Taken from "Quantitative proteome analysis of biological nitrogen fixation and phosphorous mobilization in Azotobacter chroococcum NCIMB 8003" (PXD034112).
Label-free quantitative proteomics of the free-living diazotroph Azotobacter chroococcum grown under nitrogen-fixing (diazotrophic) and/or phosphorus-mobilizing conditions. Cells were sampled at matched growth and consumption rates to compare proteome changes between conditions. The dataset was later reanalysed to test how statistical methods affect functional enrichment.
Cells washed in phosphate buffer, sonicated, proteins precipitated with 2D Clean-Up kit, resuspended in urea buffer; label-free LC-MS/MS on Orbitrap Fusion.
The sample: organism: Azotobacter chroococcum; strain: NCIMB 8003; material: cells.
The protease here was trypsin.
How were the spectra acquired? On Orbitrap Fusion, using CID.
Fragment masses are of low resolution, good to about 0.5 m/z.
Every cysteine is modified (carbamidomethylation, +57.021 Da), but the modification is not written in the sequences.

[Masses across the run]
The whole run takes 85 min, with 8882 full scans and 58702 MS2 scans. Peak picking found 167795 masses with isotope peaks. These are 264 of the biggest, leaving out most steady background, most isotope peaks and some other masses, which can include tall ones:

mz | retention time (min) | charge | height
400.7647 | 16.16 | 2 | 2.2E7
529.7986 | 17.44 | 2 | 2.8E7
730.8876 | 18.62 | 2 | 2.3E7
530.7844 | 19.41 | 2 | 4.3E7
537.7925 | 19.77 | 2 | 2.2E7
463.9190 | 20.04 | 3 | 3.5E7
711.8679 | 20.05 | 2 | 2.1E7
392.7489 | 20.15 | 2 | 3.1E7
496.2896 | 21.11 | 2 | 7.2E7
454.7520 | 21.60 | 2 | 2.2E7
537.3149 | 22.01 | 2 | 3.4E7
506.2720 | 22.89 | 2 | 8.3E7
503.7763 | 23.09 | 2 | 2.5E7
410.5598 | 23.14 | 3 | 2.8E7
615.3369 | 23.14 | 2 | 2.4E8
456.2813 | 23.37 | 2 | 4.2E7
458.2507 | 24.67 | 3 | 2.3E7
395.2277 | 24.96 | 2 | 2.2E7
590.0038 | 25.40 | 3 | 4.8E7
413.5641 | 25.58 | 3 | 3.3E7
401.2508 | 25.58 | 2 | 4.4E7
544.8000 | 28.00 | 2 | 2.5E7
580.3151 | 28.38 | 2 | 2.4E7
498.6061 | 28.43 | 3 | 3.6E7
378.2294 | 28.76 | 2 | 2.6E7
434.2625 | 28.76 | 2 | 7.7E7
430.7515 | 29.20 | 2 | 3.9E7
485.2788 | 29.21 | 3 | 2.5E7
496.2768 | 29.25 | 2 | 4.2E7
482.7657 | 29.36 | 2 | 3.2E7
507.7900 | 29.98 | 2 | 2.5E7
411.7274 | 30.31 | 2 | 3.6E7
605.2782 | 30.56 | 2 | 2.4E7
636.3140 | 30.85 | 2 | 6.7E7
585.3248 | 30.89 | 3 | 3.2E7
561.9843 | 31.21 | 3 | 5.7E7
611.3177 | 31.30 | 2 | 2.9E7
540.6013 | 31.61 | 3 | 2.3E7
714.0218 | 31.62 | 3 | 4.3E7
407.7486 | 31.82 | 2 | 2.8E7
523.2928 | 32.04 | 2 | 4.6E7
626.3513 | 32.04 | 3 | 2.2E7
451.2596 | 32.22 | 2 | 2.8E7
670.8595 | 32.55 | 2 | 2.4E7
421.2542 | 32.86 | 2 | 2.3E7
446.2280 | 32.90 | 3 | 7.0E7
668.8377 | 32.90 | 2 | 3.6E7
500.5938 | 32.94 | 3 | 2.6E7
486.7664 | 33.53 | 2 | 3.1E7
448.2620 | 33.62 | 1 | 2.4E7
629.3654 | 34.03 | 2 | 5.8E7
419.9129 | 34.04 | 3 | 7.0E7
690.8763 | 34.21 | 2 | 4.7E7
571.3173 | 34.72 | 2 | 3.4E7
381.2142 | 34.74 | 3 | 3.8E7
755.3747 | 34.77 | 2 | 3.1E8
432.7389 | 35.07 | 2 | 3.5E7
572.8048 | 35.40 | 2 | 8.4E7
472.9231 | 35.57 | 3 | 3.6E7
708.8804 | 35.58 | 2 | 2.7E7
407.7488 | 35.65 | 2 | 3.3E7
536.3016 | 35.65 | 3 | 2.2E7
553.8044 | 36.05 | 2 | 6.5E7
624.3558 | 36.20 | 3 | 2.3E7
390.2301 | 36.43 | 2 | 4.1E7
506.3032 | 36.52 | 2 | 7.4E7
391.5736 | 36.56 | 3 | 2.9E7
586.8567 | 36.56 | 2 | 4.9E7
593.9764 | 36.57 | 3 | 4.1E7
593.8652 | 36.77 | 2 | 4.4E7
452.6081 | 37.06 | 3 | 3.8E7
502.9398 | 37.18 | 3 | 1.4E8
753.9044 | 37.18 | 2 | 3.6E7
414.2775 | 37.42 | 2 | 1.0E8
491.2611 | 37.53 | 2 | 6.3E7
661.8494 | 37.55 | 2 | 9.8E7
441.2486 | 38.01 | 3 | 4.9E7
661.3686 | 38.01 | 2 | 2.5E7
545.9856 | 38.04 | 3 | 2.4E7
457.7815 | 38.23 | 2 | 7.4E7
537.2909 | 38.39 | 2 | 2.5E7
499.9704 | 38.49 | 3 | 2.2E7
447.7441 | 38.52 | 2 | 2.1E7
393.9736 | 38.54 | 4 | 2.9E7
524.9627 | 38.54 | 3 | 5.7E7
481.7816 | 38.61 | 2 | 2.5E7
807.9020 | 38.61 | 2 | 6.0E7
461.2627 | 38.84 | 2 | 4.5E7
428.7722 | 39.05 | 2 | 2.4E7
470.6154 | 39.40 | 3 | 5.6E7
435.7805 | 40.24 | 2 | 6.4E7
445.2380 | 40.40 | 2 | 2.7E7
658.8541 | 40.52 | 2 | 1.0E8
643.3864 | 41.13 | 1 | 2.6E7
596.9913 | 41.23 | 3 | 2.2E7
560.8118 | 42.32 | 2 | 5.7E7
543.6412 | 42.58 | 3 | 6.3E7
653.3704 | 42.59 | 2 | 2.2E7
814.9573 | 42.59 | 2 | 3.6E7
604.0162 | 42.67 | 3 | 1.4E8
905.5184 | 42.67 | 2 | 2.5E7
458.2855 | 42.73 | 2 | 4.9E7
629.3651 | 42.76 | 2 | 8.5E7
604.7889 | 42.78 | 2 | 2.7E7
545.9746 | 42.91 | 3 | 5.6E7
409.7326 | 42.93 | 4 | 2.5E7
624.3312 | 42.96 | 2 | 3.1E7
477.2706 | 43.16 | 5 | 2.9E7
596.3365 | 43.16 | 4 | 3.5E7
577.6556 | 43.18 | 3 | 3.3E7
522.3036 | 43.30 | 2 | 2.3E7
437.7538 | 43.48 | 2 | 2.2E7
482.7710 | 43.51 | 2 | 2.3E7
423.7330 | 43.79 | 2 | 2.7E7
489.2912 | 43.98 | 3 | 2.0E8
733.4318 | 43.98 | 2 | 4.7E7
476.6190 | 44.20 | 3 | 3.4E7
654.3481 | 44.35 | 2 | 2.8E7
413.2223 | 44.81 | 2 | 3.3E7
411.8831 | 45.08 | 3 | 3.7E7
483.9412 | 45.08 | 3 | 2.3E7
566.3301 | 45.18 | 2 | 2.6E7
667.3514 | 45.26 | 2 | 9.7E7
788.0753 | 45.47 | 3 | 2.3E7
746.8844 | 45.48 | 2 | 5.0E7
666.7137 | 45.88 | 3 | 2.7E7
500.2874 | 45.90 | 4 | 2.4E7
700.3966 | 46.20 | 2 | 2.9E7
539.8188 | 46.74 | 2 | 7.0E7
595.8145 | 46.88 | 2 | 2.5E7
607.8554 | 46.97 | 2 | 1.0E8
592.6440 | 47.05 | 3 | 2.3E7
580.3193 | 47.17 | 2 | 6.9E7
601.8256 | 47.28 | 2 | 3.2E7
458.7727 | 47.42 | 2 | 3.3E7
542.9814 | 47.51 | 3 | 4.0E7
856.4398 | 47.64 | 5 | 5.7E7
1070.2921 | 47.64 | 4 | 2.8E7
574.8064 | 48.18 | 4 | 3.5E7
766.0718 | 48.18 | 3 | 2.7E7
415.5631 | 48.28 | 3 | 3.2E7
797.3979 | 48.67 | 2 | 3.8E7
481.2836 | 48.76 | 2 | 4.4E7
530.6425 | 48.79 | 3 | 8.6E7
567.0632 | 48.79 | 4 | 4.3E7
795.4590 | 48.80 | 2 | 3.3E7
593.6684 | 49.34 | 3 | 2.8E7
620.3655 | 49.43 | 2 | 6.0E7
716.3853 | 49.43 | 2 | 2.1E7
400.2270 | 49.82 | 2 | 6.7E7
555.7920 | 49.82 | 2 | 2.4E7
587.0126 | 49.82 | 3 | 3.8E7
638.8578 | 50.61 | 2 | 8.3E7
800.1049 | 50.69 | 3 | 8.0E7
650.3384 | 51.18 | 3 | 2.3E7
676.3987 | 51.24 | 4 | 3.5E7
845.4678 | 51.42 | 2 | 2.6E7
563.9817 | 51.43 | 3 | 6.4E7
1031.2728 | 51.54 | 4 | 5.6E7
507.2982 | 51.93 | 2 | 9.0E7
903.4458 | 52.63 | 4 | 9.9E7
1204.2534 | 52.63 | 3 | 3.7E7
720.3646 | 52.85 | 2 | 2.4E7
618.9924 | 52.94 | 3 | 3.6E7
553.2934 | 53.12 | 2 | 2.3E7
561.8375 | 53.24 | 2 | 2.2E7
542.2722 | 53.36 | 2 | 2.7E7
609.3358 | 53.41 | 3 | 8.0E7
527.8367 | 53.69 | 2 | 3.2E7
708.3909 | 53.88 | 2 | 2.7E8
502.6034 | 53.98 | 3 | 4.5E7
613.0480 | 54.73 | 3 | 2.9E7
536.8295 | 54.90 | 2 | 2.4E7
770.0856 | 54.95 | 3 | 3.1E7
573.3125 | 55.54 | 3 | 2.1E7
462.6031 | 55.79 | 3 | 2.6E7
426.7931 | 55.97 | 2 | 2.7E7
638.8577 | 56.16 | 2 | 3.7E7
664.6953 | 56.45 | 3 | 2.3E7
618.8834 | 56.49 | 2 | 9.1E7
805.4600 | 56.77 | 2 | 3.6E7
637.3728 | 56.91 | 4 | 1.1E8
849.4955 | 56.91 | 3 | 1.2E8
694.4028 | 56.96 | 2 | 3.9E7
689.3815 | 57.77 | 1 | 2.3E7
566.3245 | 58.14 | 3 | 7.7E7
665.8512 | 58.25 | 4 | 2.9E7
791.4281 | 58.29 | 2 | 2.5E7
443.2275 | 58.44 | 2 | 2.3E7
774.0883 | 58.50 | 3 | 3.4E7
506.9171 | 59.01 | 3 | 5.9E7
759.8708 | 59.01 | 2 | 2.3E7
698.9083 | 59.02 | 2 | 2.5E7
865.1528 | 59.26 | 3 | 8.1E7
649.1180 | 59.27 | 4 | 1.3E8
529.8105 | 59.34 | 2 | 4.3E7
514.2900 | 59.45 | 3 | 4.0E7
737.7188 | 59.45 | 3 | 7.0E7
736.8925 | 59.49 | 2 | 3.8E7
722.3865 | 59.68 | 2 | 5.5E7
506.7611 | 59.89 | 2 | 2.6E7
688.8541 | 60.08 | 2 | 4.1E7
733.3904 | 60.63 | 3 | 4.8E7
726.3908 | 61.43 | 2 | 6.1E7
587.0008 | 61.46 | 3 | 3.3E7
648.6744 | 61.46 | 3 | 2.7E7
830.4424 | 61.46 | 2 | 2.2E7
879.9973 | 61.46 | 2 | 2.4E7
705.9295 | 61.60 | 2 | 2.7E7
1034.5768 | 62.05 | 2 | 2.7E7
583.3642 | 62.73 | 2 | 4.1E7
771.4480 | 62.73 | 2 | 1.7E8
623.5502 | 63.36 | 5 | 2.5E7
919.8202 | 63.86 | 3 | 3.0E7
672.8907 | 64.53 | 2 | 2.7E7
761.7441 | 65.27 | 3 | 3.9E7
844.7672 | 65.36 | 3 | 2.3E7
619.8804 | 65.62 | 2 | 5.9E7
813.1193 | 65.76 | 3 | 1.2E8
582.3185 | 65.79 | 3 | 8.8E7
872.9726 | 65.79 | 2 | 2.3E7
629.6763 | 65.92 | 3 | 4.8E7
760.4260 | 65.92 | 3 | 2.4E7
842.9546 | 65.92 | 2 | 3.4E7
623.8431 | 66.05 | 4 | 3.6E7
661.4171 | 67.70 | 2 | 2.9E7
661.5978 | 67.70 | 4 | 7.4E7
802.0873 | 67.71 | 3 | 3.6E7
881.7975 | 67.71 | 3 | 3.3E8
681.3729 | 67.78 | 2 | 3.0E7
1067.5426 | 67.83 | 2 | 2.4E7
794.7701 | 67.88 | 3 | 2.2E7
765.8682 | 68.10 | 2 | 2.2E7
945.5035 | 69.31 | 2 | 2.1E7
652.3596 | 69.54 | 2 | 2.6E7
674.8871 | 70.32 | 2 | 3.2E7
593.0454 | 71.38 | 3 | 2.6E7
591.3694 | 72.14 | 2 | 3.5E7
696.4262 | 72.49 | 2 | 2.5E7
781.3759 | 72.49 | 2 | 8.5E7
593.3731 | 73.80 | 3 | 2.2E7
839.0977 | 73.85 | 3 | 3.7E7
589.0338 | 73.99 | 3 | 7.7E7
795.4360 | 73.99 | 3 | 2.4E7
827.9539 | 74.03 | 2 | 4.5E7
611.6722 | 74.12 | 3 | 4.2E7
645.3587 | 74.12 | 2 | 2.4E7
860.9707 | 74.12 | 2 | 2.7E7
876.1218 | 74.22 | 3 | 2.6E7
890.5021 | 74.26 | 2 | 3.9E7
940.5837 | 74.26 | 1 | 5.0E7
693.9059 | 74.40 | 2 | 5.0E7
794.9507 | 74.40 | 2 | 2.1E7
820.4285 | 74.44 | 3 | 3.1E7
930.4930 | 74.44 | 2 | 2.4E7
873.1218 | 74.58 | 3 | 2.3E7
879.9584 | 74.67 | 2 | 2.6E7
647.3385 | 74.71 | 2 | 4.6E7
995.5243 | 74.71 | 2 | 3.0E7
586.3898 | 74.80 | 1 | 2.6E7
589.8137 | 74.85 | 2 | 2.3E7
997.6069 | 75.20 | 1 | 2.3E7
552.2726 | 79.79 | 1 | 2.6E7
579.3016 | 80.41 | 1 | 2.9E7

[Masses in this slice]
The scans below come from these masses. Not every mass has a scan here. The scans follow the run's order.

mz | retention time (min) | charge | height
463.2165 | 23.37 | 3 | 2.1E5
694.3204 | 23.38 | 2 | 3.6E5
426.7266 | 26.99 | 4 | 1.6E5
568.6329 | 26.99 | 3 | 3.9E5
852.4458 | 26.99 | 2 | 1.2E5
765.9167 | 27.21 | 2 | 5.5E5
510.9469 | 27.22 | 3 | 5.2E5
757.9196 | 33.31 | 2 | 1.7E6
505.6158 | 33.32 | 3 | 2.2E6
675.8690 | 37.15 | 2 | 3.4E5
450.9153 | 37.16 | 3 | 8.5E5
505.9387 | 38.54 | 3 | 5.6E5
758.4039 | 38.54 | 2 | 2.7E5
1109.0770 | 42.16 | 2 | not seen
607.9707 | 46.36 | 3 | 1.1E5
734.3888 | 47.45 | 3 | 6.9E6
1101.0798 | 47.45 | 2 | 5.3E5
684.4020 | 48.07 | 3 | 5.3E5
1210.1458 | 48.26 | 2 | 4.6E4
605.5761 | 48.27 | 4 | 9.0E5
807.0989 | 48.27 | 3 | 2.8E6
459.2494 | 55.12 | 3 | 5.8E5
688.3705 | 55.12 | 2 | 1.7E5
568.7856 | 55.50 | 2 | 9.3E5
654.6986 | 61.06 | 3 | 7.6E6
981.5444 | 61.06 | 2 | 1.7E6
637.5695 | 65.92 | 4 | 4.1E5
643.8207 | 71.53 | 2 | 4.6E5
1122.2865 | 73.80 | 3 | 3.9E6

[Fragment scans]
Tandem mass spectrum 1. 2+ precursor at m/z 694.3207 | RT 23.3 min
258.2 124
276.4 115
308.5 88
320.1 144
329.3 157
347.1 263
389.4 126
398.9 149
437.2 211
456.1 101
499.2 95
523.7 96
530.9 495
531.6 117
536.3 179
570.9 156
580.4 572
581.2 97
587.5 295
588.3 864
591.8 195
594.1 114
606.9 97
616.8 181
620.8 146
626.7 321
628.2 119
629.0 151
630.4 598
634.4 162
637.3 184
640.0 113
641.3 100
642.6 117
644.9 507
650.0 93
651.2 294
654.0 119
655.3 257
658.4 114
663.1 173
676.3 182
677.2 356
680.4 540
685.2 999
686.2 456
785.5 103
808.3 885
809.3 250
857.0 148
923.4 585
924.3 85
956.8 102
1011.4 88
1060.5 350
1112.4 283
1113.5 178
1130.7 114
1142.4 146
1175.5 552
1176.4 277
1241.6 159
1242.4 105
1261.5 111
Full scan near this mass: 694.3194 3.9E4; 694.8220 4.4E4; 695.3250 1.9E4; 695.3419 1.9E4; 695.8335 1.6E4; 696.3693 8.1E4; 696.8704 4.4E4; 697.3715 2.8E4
Possible identities:
* VIDHDGAGSMEEK | 99%
Fragment annotation: {"y4": 536.3, "y6 +GS": 680.4, "y8 +GA": 808.3, "y9 +D": 923.4, "y10 +H": 1060.5, "y10 2+": 530.9, "y11 +D": 1175.5, "y11 2+": 588.3, "y12 2+ +I": 644.9, "b5": 580.4, "b6 +G": 637.3, "b11": 1112.4, "b12 +E": 1241.6, "y2-H2O": 258.2, "precursor-H2O 2+": 685.2, "b5 13C": 581.2, "y8 13C": 809.3, "y9 13C": 924.3, "b11 13C": 1113.5, "y11 13C": 1176.4, "b12 13C": 1242.4}

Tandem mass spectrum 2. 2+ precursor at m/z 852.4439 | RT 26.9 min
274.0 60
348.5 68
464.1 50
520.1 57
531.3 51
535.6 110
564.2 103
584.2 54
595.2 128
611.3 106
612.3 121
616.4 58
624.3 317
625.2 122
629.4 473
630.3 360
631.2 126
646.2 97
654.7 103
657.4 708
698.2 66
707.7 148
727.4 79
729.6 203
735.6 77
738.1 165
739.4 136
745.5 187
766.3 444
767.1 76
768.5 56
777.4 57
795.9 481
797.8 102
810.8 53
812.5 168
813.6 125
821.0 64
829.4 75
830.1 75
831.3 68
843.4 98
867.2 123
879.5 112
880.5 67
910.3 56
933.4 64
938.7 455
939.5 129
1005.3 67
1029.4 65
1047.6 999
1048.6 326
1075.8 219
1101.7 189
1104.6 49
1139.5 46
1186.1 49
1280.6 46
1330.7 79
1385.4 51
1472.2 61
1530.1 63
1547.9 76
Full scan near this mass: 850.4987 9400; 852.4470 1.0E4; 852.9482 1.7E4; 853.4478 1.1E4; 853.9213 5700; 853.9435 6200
Possible identities:
* FVSGEHPALHPGQTAR | 90%
Fragment annotation: {"y6": 629.4, "y7 +H": 766.3, "y8 +L": 879.5, "y10 +PA": 1047.6, "y14 2+": 729.6, "b5": 520.1, "b6 +H": 657.4, "b9 +PAL": 938.7, "y6-H2O": 611.3, "y6-NH3": 612.3, "precursor-H2O 2+": 843.4, "y8 13C": 880.5, "y10 13C": 1048.6}

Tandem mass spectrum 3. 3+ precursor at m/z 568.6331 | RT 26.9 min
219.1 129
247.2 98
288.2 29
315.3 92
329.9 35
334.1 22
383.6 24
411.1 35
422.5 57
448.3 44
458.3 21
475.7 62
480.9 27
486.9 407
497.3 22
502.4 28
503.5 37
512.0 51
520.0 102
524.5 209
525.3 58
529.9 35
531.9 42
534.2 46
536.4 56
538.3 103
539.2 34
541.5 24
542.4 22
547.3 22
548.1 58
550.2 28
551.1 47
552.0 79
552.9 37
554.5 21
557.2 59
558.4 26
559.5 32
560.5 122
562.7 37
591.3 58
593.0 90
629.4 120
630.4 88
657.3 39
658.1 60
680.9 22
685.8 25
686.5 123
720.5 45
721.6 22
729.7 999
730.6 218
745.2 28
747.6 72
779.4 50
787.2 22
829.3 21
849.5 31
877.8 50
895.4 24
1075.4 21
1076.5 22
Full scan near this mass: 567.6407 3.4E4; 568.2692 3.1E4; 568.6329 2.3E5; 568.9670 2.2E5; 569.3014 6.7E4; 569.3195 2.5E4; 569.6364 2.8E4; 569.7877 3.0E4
Possible identities:
* FVSGEHPALHPGQTAR | 99%
Fragment annotation: {"y6": 629.4, "y6 2+": 315.3, "y10 2+": 524.5, "y11 2+ +H": 593.0, "y15 3+": 520.0, "b2 +FV": 247.2, "b3 +S": 334.1, "b10": 1075.4, "b10 2+": 538.3, "a2": 219.1, "y14 3+ or b14 3+": 486.9, "y14 2+ or b14 2+": 729.7}

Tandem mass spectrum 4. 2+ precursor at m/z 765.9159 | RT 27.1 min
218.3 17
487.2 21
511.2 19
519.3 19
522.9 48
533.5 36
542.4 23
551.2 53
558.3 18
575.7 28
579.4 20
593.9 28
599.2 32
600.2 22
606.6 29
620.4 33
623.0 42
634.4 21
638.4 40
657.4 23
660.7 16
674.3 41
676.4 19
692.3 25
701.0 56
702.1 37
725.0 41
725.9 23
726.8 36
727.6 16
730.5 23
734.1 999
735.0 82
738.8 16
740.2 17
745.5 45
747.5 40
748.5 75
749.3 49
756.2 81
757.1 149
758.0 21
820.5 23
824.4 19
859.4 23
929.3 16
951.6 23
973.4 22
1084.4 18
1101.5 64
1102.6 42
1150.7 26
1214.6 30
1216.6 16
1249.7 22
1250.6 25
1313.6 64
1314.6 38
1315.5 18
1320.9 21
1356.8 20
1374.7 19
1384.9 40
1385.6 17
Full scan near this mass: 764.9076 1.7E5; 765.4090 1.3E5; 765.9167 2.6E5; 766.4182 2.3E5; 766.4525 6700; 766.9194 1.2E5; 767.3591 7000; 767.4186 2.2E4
Possible identities:
* RLM(ox)QEAGGNAGLVAK | 99%
Fragment annotation: {"y5": 487.2, "b5": 674.3, "b6 +A": 745.5, "b8 +GG": 859.4, "b9 +N": 973.4, "b11 +AG": 1101.5, "b12 +L": 1214.6, "b13 +V": 1313.6, "b14 +A": 1384.9, "b5-NH3": 657.4, "precursor-H2O 2+": 757.1, "b11 13C": 1102.6, "b13 13C": 1314.6}

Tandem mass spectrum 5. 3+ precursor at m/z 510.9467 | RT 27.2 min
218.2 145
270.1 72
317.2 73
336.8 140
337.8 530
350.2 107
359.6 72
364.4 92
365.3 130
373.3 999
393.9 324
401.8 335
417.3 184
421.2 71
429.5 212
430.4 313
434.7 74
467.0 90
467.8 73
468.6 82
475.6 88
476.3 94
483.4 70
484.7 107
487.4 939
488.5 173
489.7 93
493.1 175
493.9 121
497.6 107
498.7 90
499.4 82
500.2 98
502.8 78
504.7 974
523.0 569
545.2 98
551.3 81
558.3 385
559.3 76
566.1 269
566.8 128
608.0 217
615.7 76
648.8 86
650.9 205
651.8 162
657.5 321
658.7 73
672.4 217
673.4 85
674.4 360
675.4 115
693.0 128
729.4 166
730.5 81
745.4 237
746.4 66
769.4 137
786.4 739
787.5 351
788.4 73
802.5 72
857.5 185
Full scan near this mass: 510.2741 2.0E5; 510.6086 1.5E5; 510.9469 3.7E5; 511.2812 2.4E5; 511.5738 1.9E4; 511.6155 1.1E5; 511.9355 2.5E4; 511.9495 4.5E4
Same neutral mass as scan 4, in a different charge state and at about the same time. The peaks in common include scan 4's b5, b6 and y5.
Possible identities:
* RLM(ox)QEAGGNAGLVAK | 99%
Fragment annotation: {"y2 +AK": 218.2, "y3 +V": 317.2, "y4 +L": 430.4, "y5 +G": 487.4, "y6 +A": 558.3, "y7 +N": 672.4, "y7 2+": 336.8, "y8 +G": 729.4, "y8 2+": 365.3, "y9 +G": 786.4, "y9 2+": 393.9, "y10 +A": 857.5, "y10 2+": 429.5, "b2 +RL": 270.1, "b3 +M(ox)": 417.3, "b5 +QE": 674.4, "b5 2+": 337.8, "b6 +A": 745.4, "b6 2+": 373.3, "b7 +G": 802.5, "b7 2+": 401.8, "b10 2+ +GNA": 523.0, "b11 2+ +G": 551.3, "b12 2+ +L": 608.0, "b13 2+ +V": 657.5, "b14 2+ +A": 693.0, "y5 13C": 488.5, "y6 13C": 559.3, "y7 13C": 673.4, "b5 13C": 675.4, "y8 13C": 730.5, "b6 13C": 746.4, "y9 13C": 787.5}

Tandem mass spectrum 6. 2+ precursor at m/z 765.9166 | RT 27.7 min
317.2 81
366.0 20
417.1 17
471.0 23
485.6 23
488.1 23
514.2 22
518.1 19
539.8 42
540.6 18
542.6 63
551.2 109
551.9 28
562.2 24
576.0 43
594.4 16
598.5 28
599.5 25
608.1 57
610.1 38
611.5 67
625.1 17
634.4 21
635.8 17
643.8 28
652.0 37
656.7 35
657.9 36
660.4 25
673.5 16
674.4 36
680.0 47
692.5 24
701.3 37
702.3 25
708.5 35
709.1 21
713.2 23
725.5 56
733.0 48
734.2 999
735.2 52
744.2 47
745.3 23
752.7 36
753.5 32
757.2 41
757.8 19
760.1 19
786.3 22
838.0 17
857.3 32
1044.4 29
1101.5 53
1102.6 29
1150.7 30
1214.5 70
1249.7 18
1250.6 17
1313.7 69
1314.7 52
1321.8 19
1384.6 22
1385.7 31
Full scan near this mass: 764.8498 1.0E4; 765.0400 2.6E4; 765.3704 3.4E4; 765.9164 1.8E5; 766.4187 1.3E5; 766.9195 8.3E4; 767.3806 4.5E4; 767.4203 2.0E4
The same neutral mass as scan 5, in a different charge state. Recurring here: scan 5's b5, b6, b11 2+ and y3.
Possible identities:
* RLM(ox)QEAGGNAGLVAK | 99%
Fragment annotation: {"y3 +VAK": 317.2, "b5": 674.4, "b6 +A": 745.3, "b10": 1044.4, "b11 +G": 1101.5, "b11 2+": 551.2, "b12 +L": 1214.5, "b13 +V": 1313.7, "b14 +A": 1384.6, "b11 13C": 1102.6, "b13 13C": 1314.7}

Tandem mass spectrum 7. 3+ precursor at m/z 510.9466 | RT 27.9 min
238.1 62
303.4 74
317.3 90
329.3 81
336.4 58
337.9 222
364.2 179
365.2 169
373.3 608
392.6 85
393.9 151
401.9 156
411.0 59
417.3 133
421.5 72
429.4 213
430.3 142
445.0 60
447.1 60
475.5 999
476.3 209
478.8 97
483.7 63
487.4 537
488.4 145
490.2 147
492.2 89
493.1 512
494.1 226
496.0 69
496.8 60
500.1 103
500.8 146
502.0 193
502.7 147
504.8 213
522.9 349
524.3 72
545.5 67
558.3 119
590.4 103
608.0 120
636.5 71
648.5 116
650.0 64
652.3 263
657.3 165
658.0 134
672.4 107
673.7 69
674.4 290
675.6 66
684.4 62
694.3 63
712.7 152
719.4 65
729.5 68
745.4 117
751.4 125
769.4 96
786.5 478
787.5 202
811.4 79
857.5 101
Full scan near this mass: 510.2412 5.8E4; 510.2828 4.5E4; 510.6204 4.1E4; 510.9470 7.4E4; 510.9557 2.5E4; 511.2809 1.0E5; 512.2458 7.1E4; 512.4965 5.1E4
The same precursor as scan 5. The peaks in common include scan 5's y3, y5, y7, y8, y9, y9 2+, y10 and y10 2+.
Possible identities:
* RLM(ox)QEAGGNAGLVAK | 99%
Fragment annotation: {"y3 +VAK": 317.3, "y5 +GL": 487.4, "y7 +NA": 672.4, "y8 +G": 729.5, "y9 +G": 786.5, "y9 2+": 393.9, "y10 +A": 857.5, "y10 2+": 429.4, "b3 +RLM(ox)": 417.3, "b4 +Q": 545.5, "b5 +E": 674.4, "b5 2+": 337.9, "b6 +A": 745.4, "b6 2+": 373.3, "b7 2+ +G": 401.9, "b10 2+ +GNA": 522.9, "b12 2+ +GL": 608.0, "b13-H2O 2+": 648.5, "y6 or y12 2+": 558.3, "b13 2+ or b5-NH3": 657.3, "y5 13C": 488.4, "b5 13C": 675.6, "y9 13C": 787.5}

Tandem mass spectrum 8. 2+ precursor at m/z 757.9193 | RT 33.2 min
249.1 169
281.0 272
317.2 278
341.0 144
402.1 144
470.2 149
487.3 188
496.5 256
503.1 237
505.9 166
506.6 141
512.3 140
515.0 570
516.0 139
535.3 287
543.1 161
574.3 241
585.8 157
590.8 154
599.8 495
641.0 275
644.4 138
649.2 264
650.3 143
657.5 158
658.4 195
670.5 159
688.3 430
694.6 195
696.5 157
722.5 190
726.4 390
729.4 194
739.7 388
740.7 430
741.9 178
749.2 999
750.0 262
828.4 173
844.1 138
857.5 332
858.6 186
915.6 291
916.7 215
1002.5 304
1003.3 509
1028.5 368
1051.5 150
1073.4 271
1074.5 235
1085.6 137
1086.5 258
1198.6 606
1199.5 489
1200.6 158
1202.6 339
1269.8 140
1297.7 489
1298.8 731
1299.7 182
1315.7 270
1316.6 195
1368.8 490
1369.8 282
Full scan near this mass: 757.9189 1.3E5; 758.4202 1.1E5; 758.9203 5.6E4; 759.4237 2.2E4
Relative to scan 4, this peptide measures about 15.99 Da lighter. The peaks in common include that scan's y5. Shifted by that mass: scan 4's b5 to 658.4, b11 to 1085.6, b12 to 1198.6, b13 to 1297.7, b14 to 1368.8.
Possible identities:
* RLMQEAGGNAGLVAK | 99%
Fragment annotation: {"y3 +VAK": 317.2, "y5 +GL": 487.3, "y10": 857.5, "b5": 658.4, "b10": 1028.5, "b10 2+": 515.0, "b11 +G": 1085.6, "b12 +L": 1198.6, "b12 2+": 599.8, "b13 +V": 1297.7, "b14 +A": 1368.8, "b4-NH3": 512.3, "b6 or y8": 729.4, "precursor-H2O 2+": 749.2, "y10 13C": 858.6, "b12 13C": 1199.5, "b14 13C": 1369.8}

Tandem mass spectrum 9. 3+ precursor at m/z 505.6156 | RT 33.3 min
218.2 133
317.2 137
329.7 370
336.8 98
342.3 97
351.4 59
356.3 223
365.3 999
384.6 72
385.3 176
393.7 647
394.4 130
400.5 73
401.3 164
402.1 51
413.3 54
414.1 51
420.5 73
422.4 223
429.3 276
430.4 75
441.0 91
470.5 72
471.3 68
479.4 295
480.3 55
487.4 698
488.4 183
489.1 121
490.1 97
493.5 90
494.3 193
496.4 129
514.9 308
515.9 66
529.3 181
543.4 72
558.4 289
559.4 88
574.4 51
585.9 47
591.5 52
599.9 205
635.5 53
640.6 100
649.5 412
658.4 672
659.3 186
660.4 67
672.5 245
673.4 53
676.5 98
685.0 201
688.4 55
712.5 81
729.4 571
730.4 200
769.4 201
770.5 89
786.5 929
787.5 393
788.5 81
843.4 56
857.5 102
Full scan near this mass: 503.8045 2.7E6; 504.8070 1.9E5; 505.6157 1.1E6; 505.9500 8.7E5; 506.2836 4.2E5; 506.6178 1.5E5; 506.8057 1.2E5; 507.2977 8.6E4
The same neutral mass as scan 8, in a different charge state and at about the same time. The peaks in common include that scan's b5, b10 2+, b12 2+, y3, y5 and y10.
Possible identities:
* RLMQEAGGNAGLVAK | 99%
Fragment annotation: {"y2 +AK": 218.2, "y3 +V": 317.2, "y5 +GL": 487.4, "y6 +A": 558.4, "y7 +N": 672.5, "y7 2+": 336.8, "y9 +GG": 786.5, "y10 +A": 857.5, "y10 2+": 429.3, "b3 +RLM": 401.3, "b4 +Q": 529.3, "b5 +E": 658.4, "b5 2+": 329.7, "b8 +AGG": 843.4, "b8 2+": 422.4, "b9 2+ +N": 479.4, "b10 2+ +A": 514.9, "b11 2+ +G": 543.4, "b12 2+ +L": 599.9, "b13 2+ +V": 649.5, "b14 2+ +A": 685.0, "y8 2+ or b6 2+": 365.3, "y9 2+ or b7 2+": 393.7, "y8 or b6": 729.4, "b3 13C": 402.1, "y5 13C": 488.4, "y6 13C": 559.4, "b5 13C": 659.3, "y7 13C": 673.4, "y9 13C": 787.5}

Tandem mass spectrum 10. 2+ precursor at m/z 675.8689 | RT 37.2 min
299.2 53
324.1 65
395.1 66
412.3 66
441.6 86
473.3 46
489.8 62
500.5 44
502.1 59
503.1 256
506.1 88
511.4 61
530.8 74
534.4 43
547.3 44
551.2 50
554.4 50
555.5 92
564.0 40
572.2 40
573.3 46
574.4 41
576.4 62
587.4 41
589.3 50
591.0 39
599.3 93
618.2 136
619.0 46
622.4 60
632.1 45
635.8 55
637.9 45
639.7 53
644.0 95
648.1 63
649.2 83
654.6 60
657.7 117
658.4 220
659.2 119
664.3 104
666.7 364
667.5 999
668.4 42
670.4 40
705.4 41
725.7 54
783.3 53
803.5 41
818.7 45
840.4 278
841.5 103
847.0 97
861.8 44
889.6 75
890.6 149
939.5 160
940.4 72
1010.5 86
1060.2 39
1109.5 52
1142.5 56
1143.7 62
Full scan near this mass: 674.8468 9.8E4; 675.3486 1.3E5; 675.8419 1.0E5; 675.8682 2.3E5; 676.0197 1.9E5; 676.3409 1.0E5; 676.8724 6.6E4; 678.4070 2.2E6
Possible identities:
* QIVAVGNDLEHR | 99%
Fragment annotation: {"y4": 554.4, "y6 +ND": 783.3, "y7 +G": 840.4, "y8 +V": 939.5, "y9 +A": 1010.5, "y9 2+": 506.1, "y10 +V": 1109.5, "y10 2+": 555.5, "b4": 412.3, "b5 +V": 511.4, "b3-NH3": 324.1, "precursor-H2O 2+": 666.7, "y7 13C": 841.5, "y8 13C": 940.4}

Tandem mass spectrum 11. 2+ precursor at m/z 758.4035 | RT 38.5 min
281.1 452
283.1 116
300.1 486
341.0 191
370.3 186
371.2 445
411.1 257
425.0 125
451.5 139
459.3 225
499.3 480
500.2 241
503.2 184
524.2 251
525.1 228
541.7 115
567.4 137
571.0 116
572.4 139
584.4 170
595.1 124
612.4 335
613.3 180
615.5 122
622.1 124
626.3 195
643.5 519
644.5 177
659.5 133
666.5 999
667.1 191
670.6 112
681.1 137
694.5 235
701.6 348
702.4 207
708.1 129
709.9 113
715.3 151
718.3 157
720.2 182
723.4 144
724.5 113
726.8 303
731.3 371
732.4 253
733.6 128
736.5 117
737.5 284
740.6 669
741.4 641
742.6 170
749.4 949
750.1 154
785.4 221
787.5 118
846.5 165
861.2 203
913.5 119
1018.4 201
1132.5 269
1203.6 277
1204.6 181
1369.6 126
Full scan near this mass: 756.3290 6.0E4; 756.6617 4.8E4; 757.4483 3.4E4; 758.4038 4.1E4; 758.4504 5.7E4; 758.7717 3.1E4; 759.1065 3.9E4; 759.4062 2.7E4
Possible identities:
* IAKADNGDAWVEVK | 99%
Fragment annotation: {"y6": 731.3, "y7 +D": 846.5, "y10 +DNG": 1132.5, "y11 +A": 1203.6, "y12 2+ +K": 666.5, "b5": 499.3, "b6 +N": 613.3, "b8 +GD": 785.4, "b13": 1369.6, "precursor-H2O 2+": 749.4, "y11 13C": 1204.6}

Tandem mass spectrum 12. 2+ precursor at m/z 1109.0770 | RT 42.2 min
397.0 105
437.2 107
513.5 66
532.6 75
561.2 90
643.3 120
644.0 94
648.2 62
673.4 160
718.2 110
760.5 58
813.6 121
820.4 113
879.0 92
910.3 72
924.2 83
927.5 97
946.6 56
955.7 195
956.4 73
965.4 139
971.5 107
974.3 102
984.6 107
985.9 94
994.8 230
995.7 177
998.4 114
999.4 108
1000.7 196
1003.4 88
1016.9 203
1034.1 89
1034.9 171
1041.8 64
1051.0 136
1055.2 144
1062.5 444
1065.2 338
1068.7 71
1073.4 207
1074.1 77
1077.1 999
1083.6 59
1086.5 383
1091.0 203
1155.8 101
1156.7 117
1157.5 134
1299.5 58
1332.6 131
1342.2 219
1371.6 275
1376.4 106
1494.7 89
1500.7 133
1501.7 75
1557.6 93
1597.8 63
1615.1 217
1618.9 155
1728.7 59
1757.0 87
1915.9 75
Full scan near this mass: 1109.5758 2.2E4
Possible identities:
* AIM(ox)EAADKTDSPVIVQASAGAR | 99%
Fragment annotation: {"y10": 971.5, "y11 +P": 1068.7, "y12 +S": 1155.8, "y14 +TD": 1371.6, "y16 +DK": 1615.1, "y20 2+": 1016.9, "b7": 718.2, "b10 +KTD": 1062.5, "b13 2+ +SPV": 673.4, "b15 +IV": 1557.6, "y7-NH3": 643.3, "y16-NH3": 1597.8, "y18 2+ or b17 2+": 879.0, "y18 or b17": 1757.0}

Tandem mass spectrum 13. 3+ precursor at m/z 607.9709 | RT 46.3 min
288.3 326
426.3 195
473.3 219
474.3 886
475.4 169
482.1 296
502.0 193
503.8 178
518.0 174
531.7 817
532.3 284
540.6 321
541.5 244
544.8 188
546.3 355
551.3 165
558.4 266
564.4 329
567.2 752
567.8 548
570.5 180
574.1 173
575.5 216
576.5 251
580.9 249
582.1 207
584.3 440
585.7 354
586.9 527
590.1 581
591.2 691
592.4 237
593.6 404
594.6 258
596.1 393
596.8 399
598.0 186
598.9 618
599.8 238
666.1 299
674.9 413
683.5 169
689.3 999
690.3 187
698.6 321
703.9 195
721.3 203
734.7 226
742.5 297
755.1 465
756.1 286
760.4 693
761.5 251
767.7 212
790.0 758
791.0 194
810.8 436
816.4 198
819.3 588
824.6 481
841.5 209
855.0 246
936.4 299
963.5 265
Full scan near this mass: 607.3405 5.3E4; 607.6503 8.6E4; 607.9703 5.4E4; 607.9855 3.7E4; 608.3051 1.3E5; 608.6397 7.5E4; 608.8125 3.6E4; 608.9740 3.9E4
Possible identities:
* EARDDAASFVASQGEIR | 95%
Fragment annotation: {"y2 +IR": 288.3, "y4 +GE": 474.3, "y6 +SQ": 689.3, "y7 +A": 760.4, "y9 2+ +FV": 503.8, "b8": 816.4, "b9 +F": 963.5, "b9 2+": 482.1, "b10 2+ +V": 531.7, "b11 2+ +A": 567.2, "b13 2+ +SQ": 674.9, "b15 2+ +GE": 767.7, "b16 2+ +I": 824.6, "b11-H2O 2+": 558.4, "y4 13C": 475.4, "y6 13C": 690.3, "y7 13C": 761.5}

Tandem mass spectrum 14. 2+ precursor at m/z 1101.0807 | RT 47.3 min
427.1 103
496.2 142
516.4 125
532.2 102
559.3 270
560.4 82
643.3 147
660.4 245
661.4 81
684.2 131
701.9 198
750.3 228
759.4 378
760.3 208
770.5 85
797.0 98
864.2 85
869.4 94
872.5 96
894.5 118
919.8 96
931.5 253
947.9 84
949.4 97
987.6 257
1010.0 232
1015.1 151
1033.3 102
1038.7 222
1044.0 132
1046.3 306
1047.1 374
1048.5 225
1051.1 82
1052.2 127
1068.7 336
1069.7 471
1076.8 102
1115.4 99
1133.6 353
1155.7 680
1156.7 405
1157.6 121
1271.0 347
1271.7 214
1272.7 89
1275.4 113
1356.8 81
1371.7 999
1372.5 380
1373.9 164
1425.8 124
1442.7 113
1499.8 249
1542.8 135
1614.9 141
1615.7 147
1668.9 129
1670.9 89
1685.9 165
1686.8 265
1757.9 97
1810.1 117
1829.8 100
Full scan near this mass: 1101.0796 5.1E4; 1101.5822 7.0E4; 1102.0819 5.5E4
Compared with scan 12, the neutral mass is about 15.99 Da lighter. Shared peaks include scan 12's y11, y12, y14 and y16. Moved by the same mass: that scan's b10 to 1046.3.
Possible identities:
* AIMEAADKTDSPVIVQASAGAR | 99%
Fragment annotation: {"y6": 532.2, "y7 +Q": 660.4, "y8 +V": 759.4, "y9 +I": 872.5, "y11 +PV": 1068.7, "y12 +S": 1155.7, "y14 +TD": 1371.7, "y15 +K": 1499.8, "y16 +D": 1614.9, "y17 +A": 1685.9, "b5": 516.4, "b9": 931.5, "b10 +D": 1046.3, "b11 +S": 1133.6, "b14 +PVI": 1442.7, "y7-NH3": 643.3, "y17-NH3": 1668.9, "a6": 559.3, "y7 13C": 661.4, "y8 13C": 760.3, "y12 13C": 1156.7, "y14 13C": 1372.5}

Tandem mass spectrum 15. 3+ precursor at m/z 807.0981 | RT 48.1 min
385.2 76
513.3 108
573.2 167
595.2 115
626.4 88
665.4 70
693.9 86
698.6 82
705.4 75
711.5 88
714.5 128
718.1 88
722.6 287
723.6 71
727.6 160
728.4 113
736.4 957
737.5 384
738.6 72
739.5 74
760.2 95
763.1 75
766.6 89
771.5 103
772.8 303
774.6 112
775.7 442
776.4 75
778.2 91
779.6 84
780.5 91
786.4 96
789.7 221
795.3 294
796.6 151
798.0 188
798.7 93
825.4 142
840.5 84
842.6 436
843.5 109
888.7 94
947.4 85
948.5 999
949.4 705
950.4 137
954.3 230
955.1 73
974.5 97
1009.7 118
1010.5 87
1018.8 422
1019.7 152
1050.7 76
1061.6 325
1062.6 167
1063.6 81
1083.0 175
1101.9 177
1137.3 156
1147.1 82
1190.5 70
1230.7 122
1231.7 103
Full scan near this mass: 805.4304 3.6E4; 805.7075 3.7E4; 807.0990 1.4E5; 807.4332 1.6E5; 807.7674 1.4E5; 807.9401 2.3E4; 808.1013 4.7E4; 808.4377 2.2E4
Possible identities:
* AAIKELQQQGYKLPDYPEEAK | 99%
Fragment annotation: {"y5": 573.2, "y6 +Y": 736.4, "y8 +PD": 948.5, "y9 +L": 1061.6, "y10 2+ +K": 595.2, "y12 2+ +GY": 705.4, "y16 2+": 954.3, "y17 2+ +E": 1018.8, "y18 2+ +K": 1083.0, "b5": 513.3, "b6 +L": 626.4, "b11": 1230.7, "b15 2+": 842.6, "b19 2+": 1101.9, "b20 2+ +A": 1137.3, "b13-H2O 2+": 727.6, "y6 13C": 737.5, "y8 13C": 949.4, "y9 13C": 1062.6, "b11 13C": 1231.7}

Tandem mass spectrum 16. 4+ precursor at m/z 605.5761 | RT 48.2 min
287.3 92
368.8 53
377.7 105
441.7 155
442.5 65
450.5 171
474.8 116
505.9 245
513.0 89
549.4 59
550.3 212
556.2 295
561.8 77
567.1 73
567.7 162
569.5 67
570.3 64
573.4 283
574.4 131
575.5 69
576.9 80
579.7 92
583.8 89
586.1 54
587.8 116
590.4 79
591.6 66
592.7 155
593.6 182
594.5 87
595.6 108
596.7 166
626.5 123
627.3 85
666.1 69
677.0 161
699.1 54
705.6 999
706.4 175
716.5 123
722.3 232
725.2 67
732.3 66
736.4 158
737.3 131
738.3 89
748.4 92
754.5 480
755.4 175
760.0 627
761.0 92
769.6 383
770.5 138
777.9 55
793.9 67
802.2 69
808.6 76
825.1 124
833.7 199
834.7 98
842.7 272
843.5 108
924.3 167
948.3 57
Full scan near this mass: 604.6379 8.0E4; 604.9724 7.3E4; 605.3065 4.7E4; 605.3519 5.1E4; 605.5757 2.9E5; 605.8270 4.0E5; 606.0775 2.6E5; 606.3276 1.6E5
Same neutral mass as scan 15, at another charge and at about the same time. Shared peaks include scan 15's b6, b15 2+, y5, y8, y10 2+ and y12 2+.
Possible identities:
* AAIKELQQQGYKLPDYPEEAK | 99%
Fragment annotation: {"y5": 573.4, "y5 2+": 287.3, "y8 +PDY": 948.3, "y8 2+": 474.8, "y10 2+ +KL": 595.6, "y11 2+ +Y": 677.0, "y12 2+ +G": 705.6, "y13 2+ +Q": 769.6, "y18 3+": 722.3, "y19 3+ +I": 760.0, "b6": 626.5, "b7 +Q": 754.5, "b9 2+ +QQ": 505.9, "b15 2+": 842.7, "b16 2+ +Y": 924.3, "y6 or b13 2+": 736.4, "y14 2+ or b15-H2O 2+": 833.7, "y5 13C": 574.4, "b7 13C": 755.4}

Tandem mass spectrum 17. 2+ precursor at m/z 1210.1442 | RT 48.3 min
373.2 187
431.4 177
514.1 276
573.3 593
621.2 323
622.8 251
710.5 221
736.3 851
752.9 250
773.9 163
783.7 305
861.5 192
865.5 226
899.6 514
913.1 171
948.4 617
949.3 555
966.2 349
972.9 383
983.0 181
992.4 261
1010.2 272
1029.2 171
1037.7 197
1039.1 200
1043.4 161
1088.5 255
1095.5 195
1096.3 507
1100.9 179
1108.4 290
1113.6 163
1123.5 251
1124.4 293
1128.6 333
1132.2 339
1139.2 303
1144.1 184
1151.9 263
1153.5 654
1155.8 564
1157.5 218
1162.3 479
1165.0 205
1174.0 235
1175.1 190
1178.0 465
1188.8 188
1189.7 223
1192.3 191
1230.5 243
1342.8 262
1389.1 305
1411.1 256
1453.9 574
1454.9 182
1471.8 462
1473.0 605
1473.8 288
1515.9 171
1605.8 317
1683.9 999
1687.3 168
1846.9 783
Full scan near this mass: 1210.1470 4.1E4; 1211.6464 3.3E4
Same neutral mass as scan 15, in a different charge state and at about the same time. Shared peaks include scan 15's y5, y6 and y8.
Possible identities:
* AAIKELQQQGYKLPDYPEEAK | 90%
Fragment annotation: {"y5": 573.3, "y6 +Y": 736.3, "y8 +PD": 948.4, "y10 +KL": 1189.7, "y19 2+": 1139.2, "b13": 1471.8, "b15 +PD": 1683.9, "b16 +Y": 1846.9, "y9-H2O": 1043.4, "b8-NH3": 865.5, "b13-H2O": 1453.9, "b13-H2O 13C": 1454.9}

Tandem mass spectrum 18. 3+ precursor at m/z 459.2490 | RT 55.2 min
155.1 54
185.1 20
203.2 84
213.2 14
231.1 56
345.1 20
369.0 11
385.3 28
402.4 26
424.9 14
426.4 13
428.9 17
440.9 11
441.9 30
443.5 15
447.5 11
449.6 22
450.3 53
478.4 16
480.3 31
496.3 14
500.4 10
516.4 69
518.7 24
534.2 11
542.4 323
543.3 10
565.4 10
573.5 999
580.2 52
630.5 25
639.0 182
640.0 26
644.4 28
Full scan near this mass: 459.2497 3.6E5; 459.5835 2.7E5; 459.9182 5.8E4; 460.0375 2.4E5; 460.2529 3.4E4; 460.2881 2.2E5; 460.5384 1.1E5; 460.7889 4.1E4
Possible identities:
* VMNLDRFDLPR | 99%
Fragment annotation: {"y3 +LPR": 385.3, "y6 2+ +RFD": 402.4, "y8 2+ +LD": 516.4, "y9 2+ +N": 573.5, "y10 2+ +M": 639.0, "b2 +VM": 231.1, "a2": 203.2}

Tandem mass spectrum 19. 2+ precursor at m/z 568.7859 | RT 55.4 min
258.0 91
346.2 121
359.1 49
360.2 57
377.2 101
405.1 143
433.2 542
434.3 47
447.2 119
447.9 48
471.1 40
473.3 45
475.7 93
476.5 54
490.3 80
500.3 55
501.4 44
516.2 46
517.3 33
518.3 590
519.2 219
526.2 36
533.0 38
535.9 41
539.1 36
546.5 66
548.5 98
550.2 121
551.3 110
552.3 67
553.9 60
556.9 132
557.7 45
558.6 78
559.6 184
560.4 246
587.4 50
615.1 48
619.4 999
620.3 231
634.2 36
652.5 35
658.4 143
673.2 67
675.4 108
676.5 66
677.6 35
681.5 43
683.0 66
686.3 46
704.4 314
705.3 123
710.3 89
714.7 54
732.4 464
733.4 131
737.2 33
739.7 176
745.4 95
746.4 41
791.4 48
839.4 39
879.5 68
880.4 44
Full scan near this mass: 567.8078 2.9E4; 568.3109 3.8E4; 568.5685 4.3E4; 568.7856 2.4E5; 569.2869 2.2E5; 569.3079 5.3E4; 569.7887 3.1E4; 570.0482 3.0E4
Possible identities:
* ADAFLWSNGR | 99%
Fragment annotation: {"y3 +NGR": 346.2, "y4 +S": 433.2, "y5 +W": 619.4, "y6 +L": 732.4, "y7 +F": 879.5, "b3 +ADA": 258.0, "b4 +F": 405.1, "b5 +L": 518.3, "b6 +W": 704.4, "b7 +S": 791.4, "b5-H2O": 500.3, "b6-H2O": 686.3, "a4": 377.2, "a5": 490.3, "precursor-H2O 2+": 559.6, "y4 13C": 434.3, "b5 13C": 519.2, "y5 13C": 620.3, "b6 13C": 705.3, "y6 13C": 733.4, "y7 13C": 880.4}

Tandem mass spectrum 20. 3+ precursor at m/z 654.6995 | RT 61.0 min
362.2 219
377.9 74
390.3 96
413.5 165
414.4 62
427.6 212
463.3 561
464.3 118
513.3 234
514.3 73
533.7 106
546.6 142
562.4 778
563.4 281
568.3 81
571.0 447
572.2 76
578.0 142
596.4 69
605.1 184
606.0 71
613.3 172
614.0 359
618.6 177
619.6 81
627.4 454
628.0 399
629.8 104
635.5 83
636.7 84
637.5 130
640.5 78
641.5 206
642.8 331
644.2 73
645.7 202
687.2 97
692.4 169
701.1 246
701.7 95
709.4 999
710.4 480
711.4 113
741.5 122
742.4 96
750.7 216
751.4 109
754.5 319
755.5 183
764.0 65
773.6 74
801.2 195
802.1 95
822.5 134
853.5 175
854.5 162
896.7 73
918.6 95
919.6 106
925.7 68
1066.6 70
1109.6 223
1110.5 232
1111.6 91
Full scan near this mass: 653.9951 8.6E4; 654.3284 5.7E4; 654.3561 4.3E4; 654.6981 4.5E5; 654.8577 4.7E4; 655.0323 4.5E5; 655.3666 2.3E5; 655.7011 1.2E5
Possible identities:
* LGDKVQLVGDDLFVTNTK | 99%
Fragment annotation: {"y3 +NTK": 362.2, "y4 +T": 463.3, "y5 +V": 562.4, "y6 +F": 709.4, "y7 +L": 822.5, "y10 +GDD": 1109.6, "y11 2+ +V": 605.1, "y16 2+": 896.7, "b6": 641.5, "b7 +L": 754.5, "b7 2+": 377.9, "b8 +V": 853.5, "b8 2+": 427.6, "b11 2+ +GDD": 571.0, "b12 2+ +L": 627.4, "b13 2+ +F": 701.1, "b14 2+ +V": 750.7, "b15 2+ +T": 801.2, "b12-H2O 2+": 618.6, "b14-H2O 2+": 741.5, "b5 or b10 2+": 513.3, "y4 13C": 464.3, "y5 13C": 563.4, "y6 13C": 710.4, "b7 13C": 755.5}

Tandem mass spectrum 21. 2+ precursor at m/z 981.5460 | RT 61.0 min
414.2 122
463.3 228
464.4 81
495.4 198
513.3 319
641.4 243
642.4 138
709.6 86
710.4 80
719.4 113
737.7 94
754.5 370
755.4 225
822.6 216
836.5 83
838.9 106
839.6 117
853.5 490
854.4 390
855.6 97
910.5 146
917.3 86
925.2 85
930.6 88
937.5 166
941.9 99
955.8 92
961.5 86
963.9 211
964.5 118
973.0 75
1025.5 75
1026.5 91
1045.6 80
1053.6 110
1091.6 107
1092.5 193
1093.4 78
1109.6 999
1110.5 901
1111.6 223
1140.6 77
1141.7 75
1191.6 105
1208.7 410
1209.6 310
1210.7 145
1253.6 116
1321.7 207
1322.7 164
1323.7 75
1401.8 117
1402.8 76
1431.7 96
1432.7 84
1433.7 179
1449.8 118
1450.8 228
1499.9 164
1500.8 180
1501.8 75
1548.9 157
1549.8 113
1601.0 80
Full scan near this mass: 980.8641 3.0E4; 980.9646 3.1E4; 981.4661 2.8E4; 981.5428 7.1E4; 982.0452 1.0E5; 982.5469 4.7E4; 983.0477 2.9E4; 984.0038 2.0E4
The same neutral mass as scan 20, at another charge and at about the same time. Shared peaks include that scan's b6, b7, b8, y4, y6, y7 and y10.
Possible identities:
* LGDKVQLVGDDLFVTNTK | 99%
Fragment annotation: {"y4": 463.3, "y6 +FV": 709.6, "y7 +L": 822.6, "y8 +D": 937.5, "y10 +GD": 1109.6, "y11 +V": 1208.7, "y12 +L": 1321.7, "y13 +Q": 1449.8, "y14 +V": 1548.9, "y17 2+ +GDK": 925.2, "b4": 414.2, "b5 +V": 513.3, "b6 +Q": 641.4, "b7 +L": 754.5, "b8 +V": 853.5, "b9 +G": 910.5, "b10 +D": 1025.5, "b11 +D": 1140.6, "b12 +L": 1253.6, "b14 +FV": 1499.9, "b15 +T": 1601.0, "y10-H2O": 1091.6, "y10-NH3": 1092.5, "y11-NH3": 1191.6, "b5-H2O": 495.4, "b8-NH3": 836.5, "y4 13C": 464.4, "b7 13C": 755.4, "y10-NH3 13C": 1093.4, "y11 13C": 1209.6, "y12 13C": 1322.7, "b14 13C": 1500.8, "y14 13C": 1549.8}

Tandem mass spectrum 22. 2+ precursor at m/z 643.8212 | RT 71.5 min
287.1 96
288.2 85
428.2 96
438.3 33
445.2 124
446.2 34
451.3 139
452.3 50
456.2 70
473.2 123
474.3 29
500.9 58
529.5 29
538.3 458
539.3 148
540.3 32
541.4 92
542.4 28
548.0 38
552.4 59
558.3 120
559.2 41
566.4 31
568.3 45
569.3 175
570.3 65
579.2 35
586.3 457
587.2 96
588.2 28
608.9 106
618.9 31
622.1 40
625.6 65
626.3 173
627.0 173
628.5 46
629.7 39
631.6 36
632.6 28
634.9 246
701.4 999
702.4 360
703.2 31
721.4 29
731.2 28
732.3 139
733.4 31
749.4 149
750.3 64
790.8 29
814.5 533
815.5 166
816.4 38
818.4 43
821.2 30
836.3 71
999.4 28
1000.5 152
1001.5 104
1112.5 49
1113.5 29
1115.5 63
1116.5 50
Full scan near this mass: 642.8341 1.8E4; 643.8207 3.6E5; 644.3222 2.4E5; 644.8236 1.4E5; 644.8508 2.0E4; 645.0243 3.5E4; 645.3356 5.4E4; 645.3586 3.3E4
Possible identities:
* GNDWLYSYLR | 99%
Fragment annotation: {"y3 +YLR": 451.3, "y4 +S": 538.3, "y5 +Y": 701.4, "y6 +L": 814.5, "y7 +W": 1000.5, "y7 2+": 500.9, "y8 +D": 1115.5, "b3 +GND": 287.1, "b4 +W": 473.2, "b5 +L": 586.3, "b6 +Y": 749.4, "b7 +S": 836.3, "b8 +Y": 999.4, "b9 +L": 1112.5, "b4-NH3": 456.2, "b5-H2O": 568.3, "b5-NH3": 569.3, "b6-H2O": 731.2, "b6-NH3": 732.3, "b7-H2O": 818.4, "a4": 445.2, "y8 2+ or a5": 558.3, "precursor-H2O 2+": 634.9, "y3 13C": 452.3, "b4 13C": 474.3, "y4 13C": 539.3, "b5-NH3 13C": 570.3, "b5 13C": 587.2, "y5 13C": 702.4, "b6-NH3 13C": 733.4, "b6 13C": 750.3, "y6 13C": 815.5, "y7 13C": 1001.5, "b9 13C": 1113.5, "y8 13C": 1116.5}

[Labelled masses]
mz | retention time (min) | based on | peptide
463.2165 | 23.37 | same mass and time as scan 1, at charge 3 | VIDHDGAGSMEEK
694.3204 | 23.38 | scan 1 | VIDHDGAGSMEEK
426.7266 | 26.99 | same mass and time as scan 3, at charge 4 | FVSGEHPALHPGQTAR
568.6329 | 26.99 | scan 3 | FVSGEHPALHPGQTAR
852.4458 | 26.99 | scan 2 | FVSGEHPALHPGQTAR
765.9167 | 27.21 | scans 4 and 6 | RLM(ox)QEAGGNAGLVAK
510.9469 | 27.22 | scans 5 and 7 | RLM(ox)QEAGGNAGLVAK
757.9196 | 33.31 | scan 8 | RLMQEAGGNAGLVAK
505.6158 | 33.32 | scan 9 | RLMQEAGGNAGLVAK
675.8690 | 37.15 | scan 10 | QIVAVGNDLEHR
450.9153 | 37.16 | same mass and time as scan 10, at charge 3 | QIVAVGNDLEHR
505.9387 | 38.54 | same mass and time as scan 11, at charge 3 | IAKADNGDAWVEVK
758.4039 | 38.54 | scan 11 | IAKADNGDAWVEVK
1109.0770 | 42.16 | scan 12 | AIM(ox)EAADKTDSPVIVQASAGAR
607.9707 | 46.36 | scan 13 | EARDDAASFVASQGEIR
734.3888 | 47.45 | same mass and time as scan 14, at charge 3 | AIMEAADKTDSPVIVQASAGAR
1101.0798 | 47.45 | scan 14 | AIMEAADKTDSPVIVQASAGAR
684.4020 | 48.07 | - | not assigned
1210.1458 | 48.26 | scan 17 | AAIKELQQQGYKLPDYPEEAK
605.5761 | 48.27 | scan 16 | AAIKELQQQGYKLPDYPEEAK
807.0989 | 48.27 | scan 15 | AAIKELQQQGYKLPDYPEEAK
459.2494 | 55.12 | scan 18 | VMNLDRFDLPR
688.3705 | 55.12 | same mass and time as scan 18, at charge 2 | VMNLDRFDLPR
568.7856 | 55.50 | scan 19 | ADAFLWSNGR
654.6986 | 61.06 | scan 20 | LGDKVQLVGDDLFVTNTK
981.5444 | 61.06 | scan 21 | LGDKVQLVGDDLFVTNTK
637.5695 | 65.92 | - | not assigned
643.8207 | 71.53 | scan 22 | GNDWLYSYLR
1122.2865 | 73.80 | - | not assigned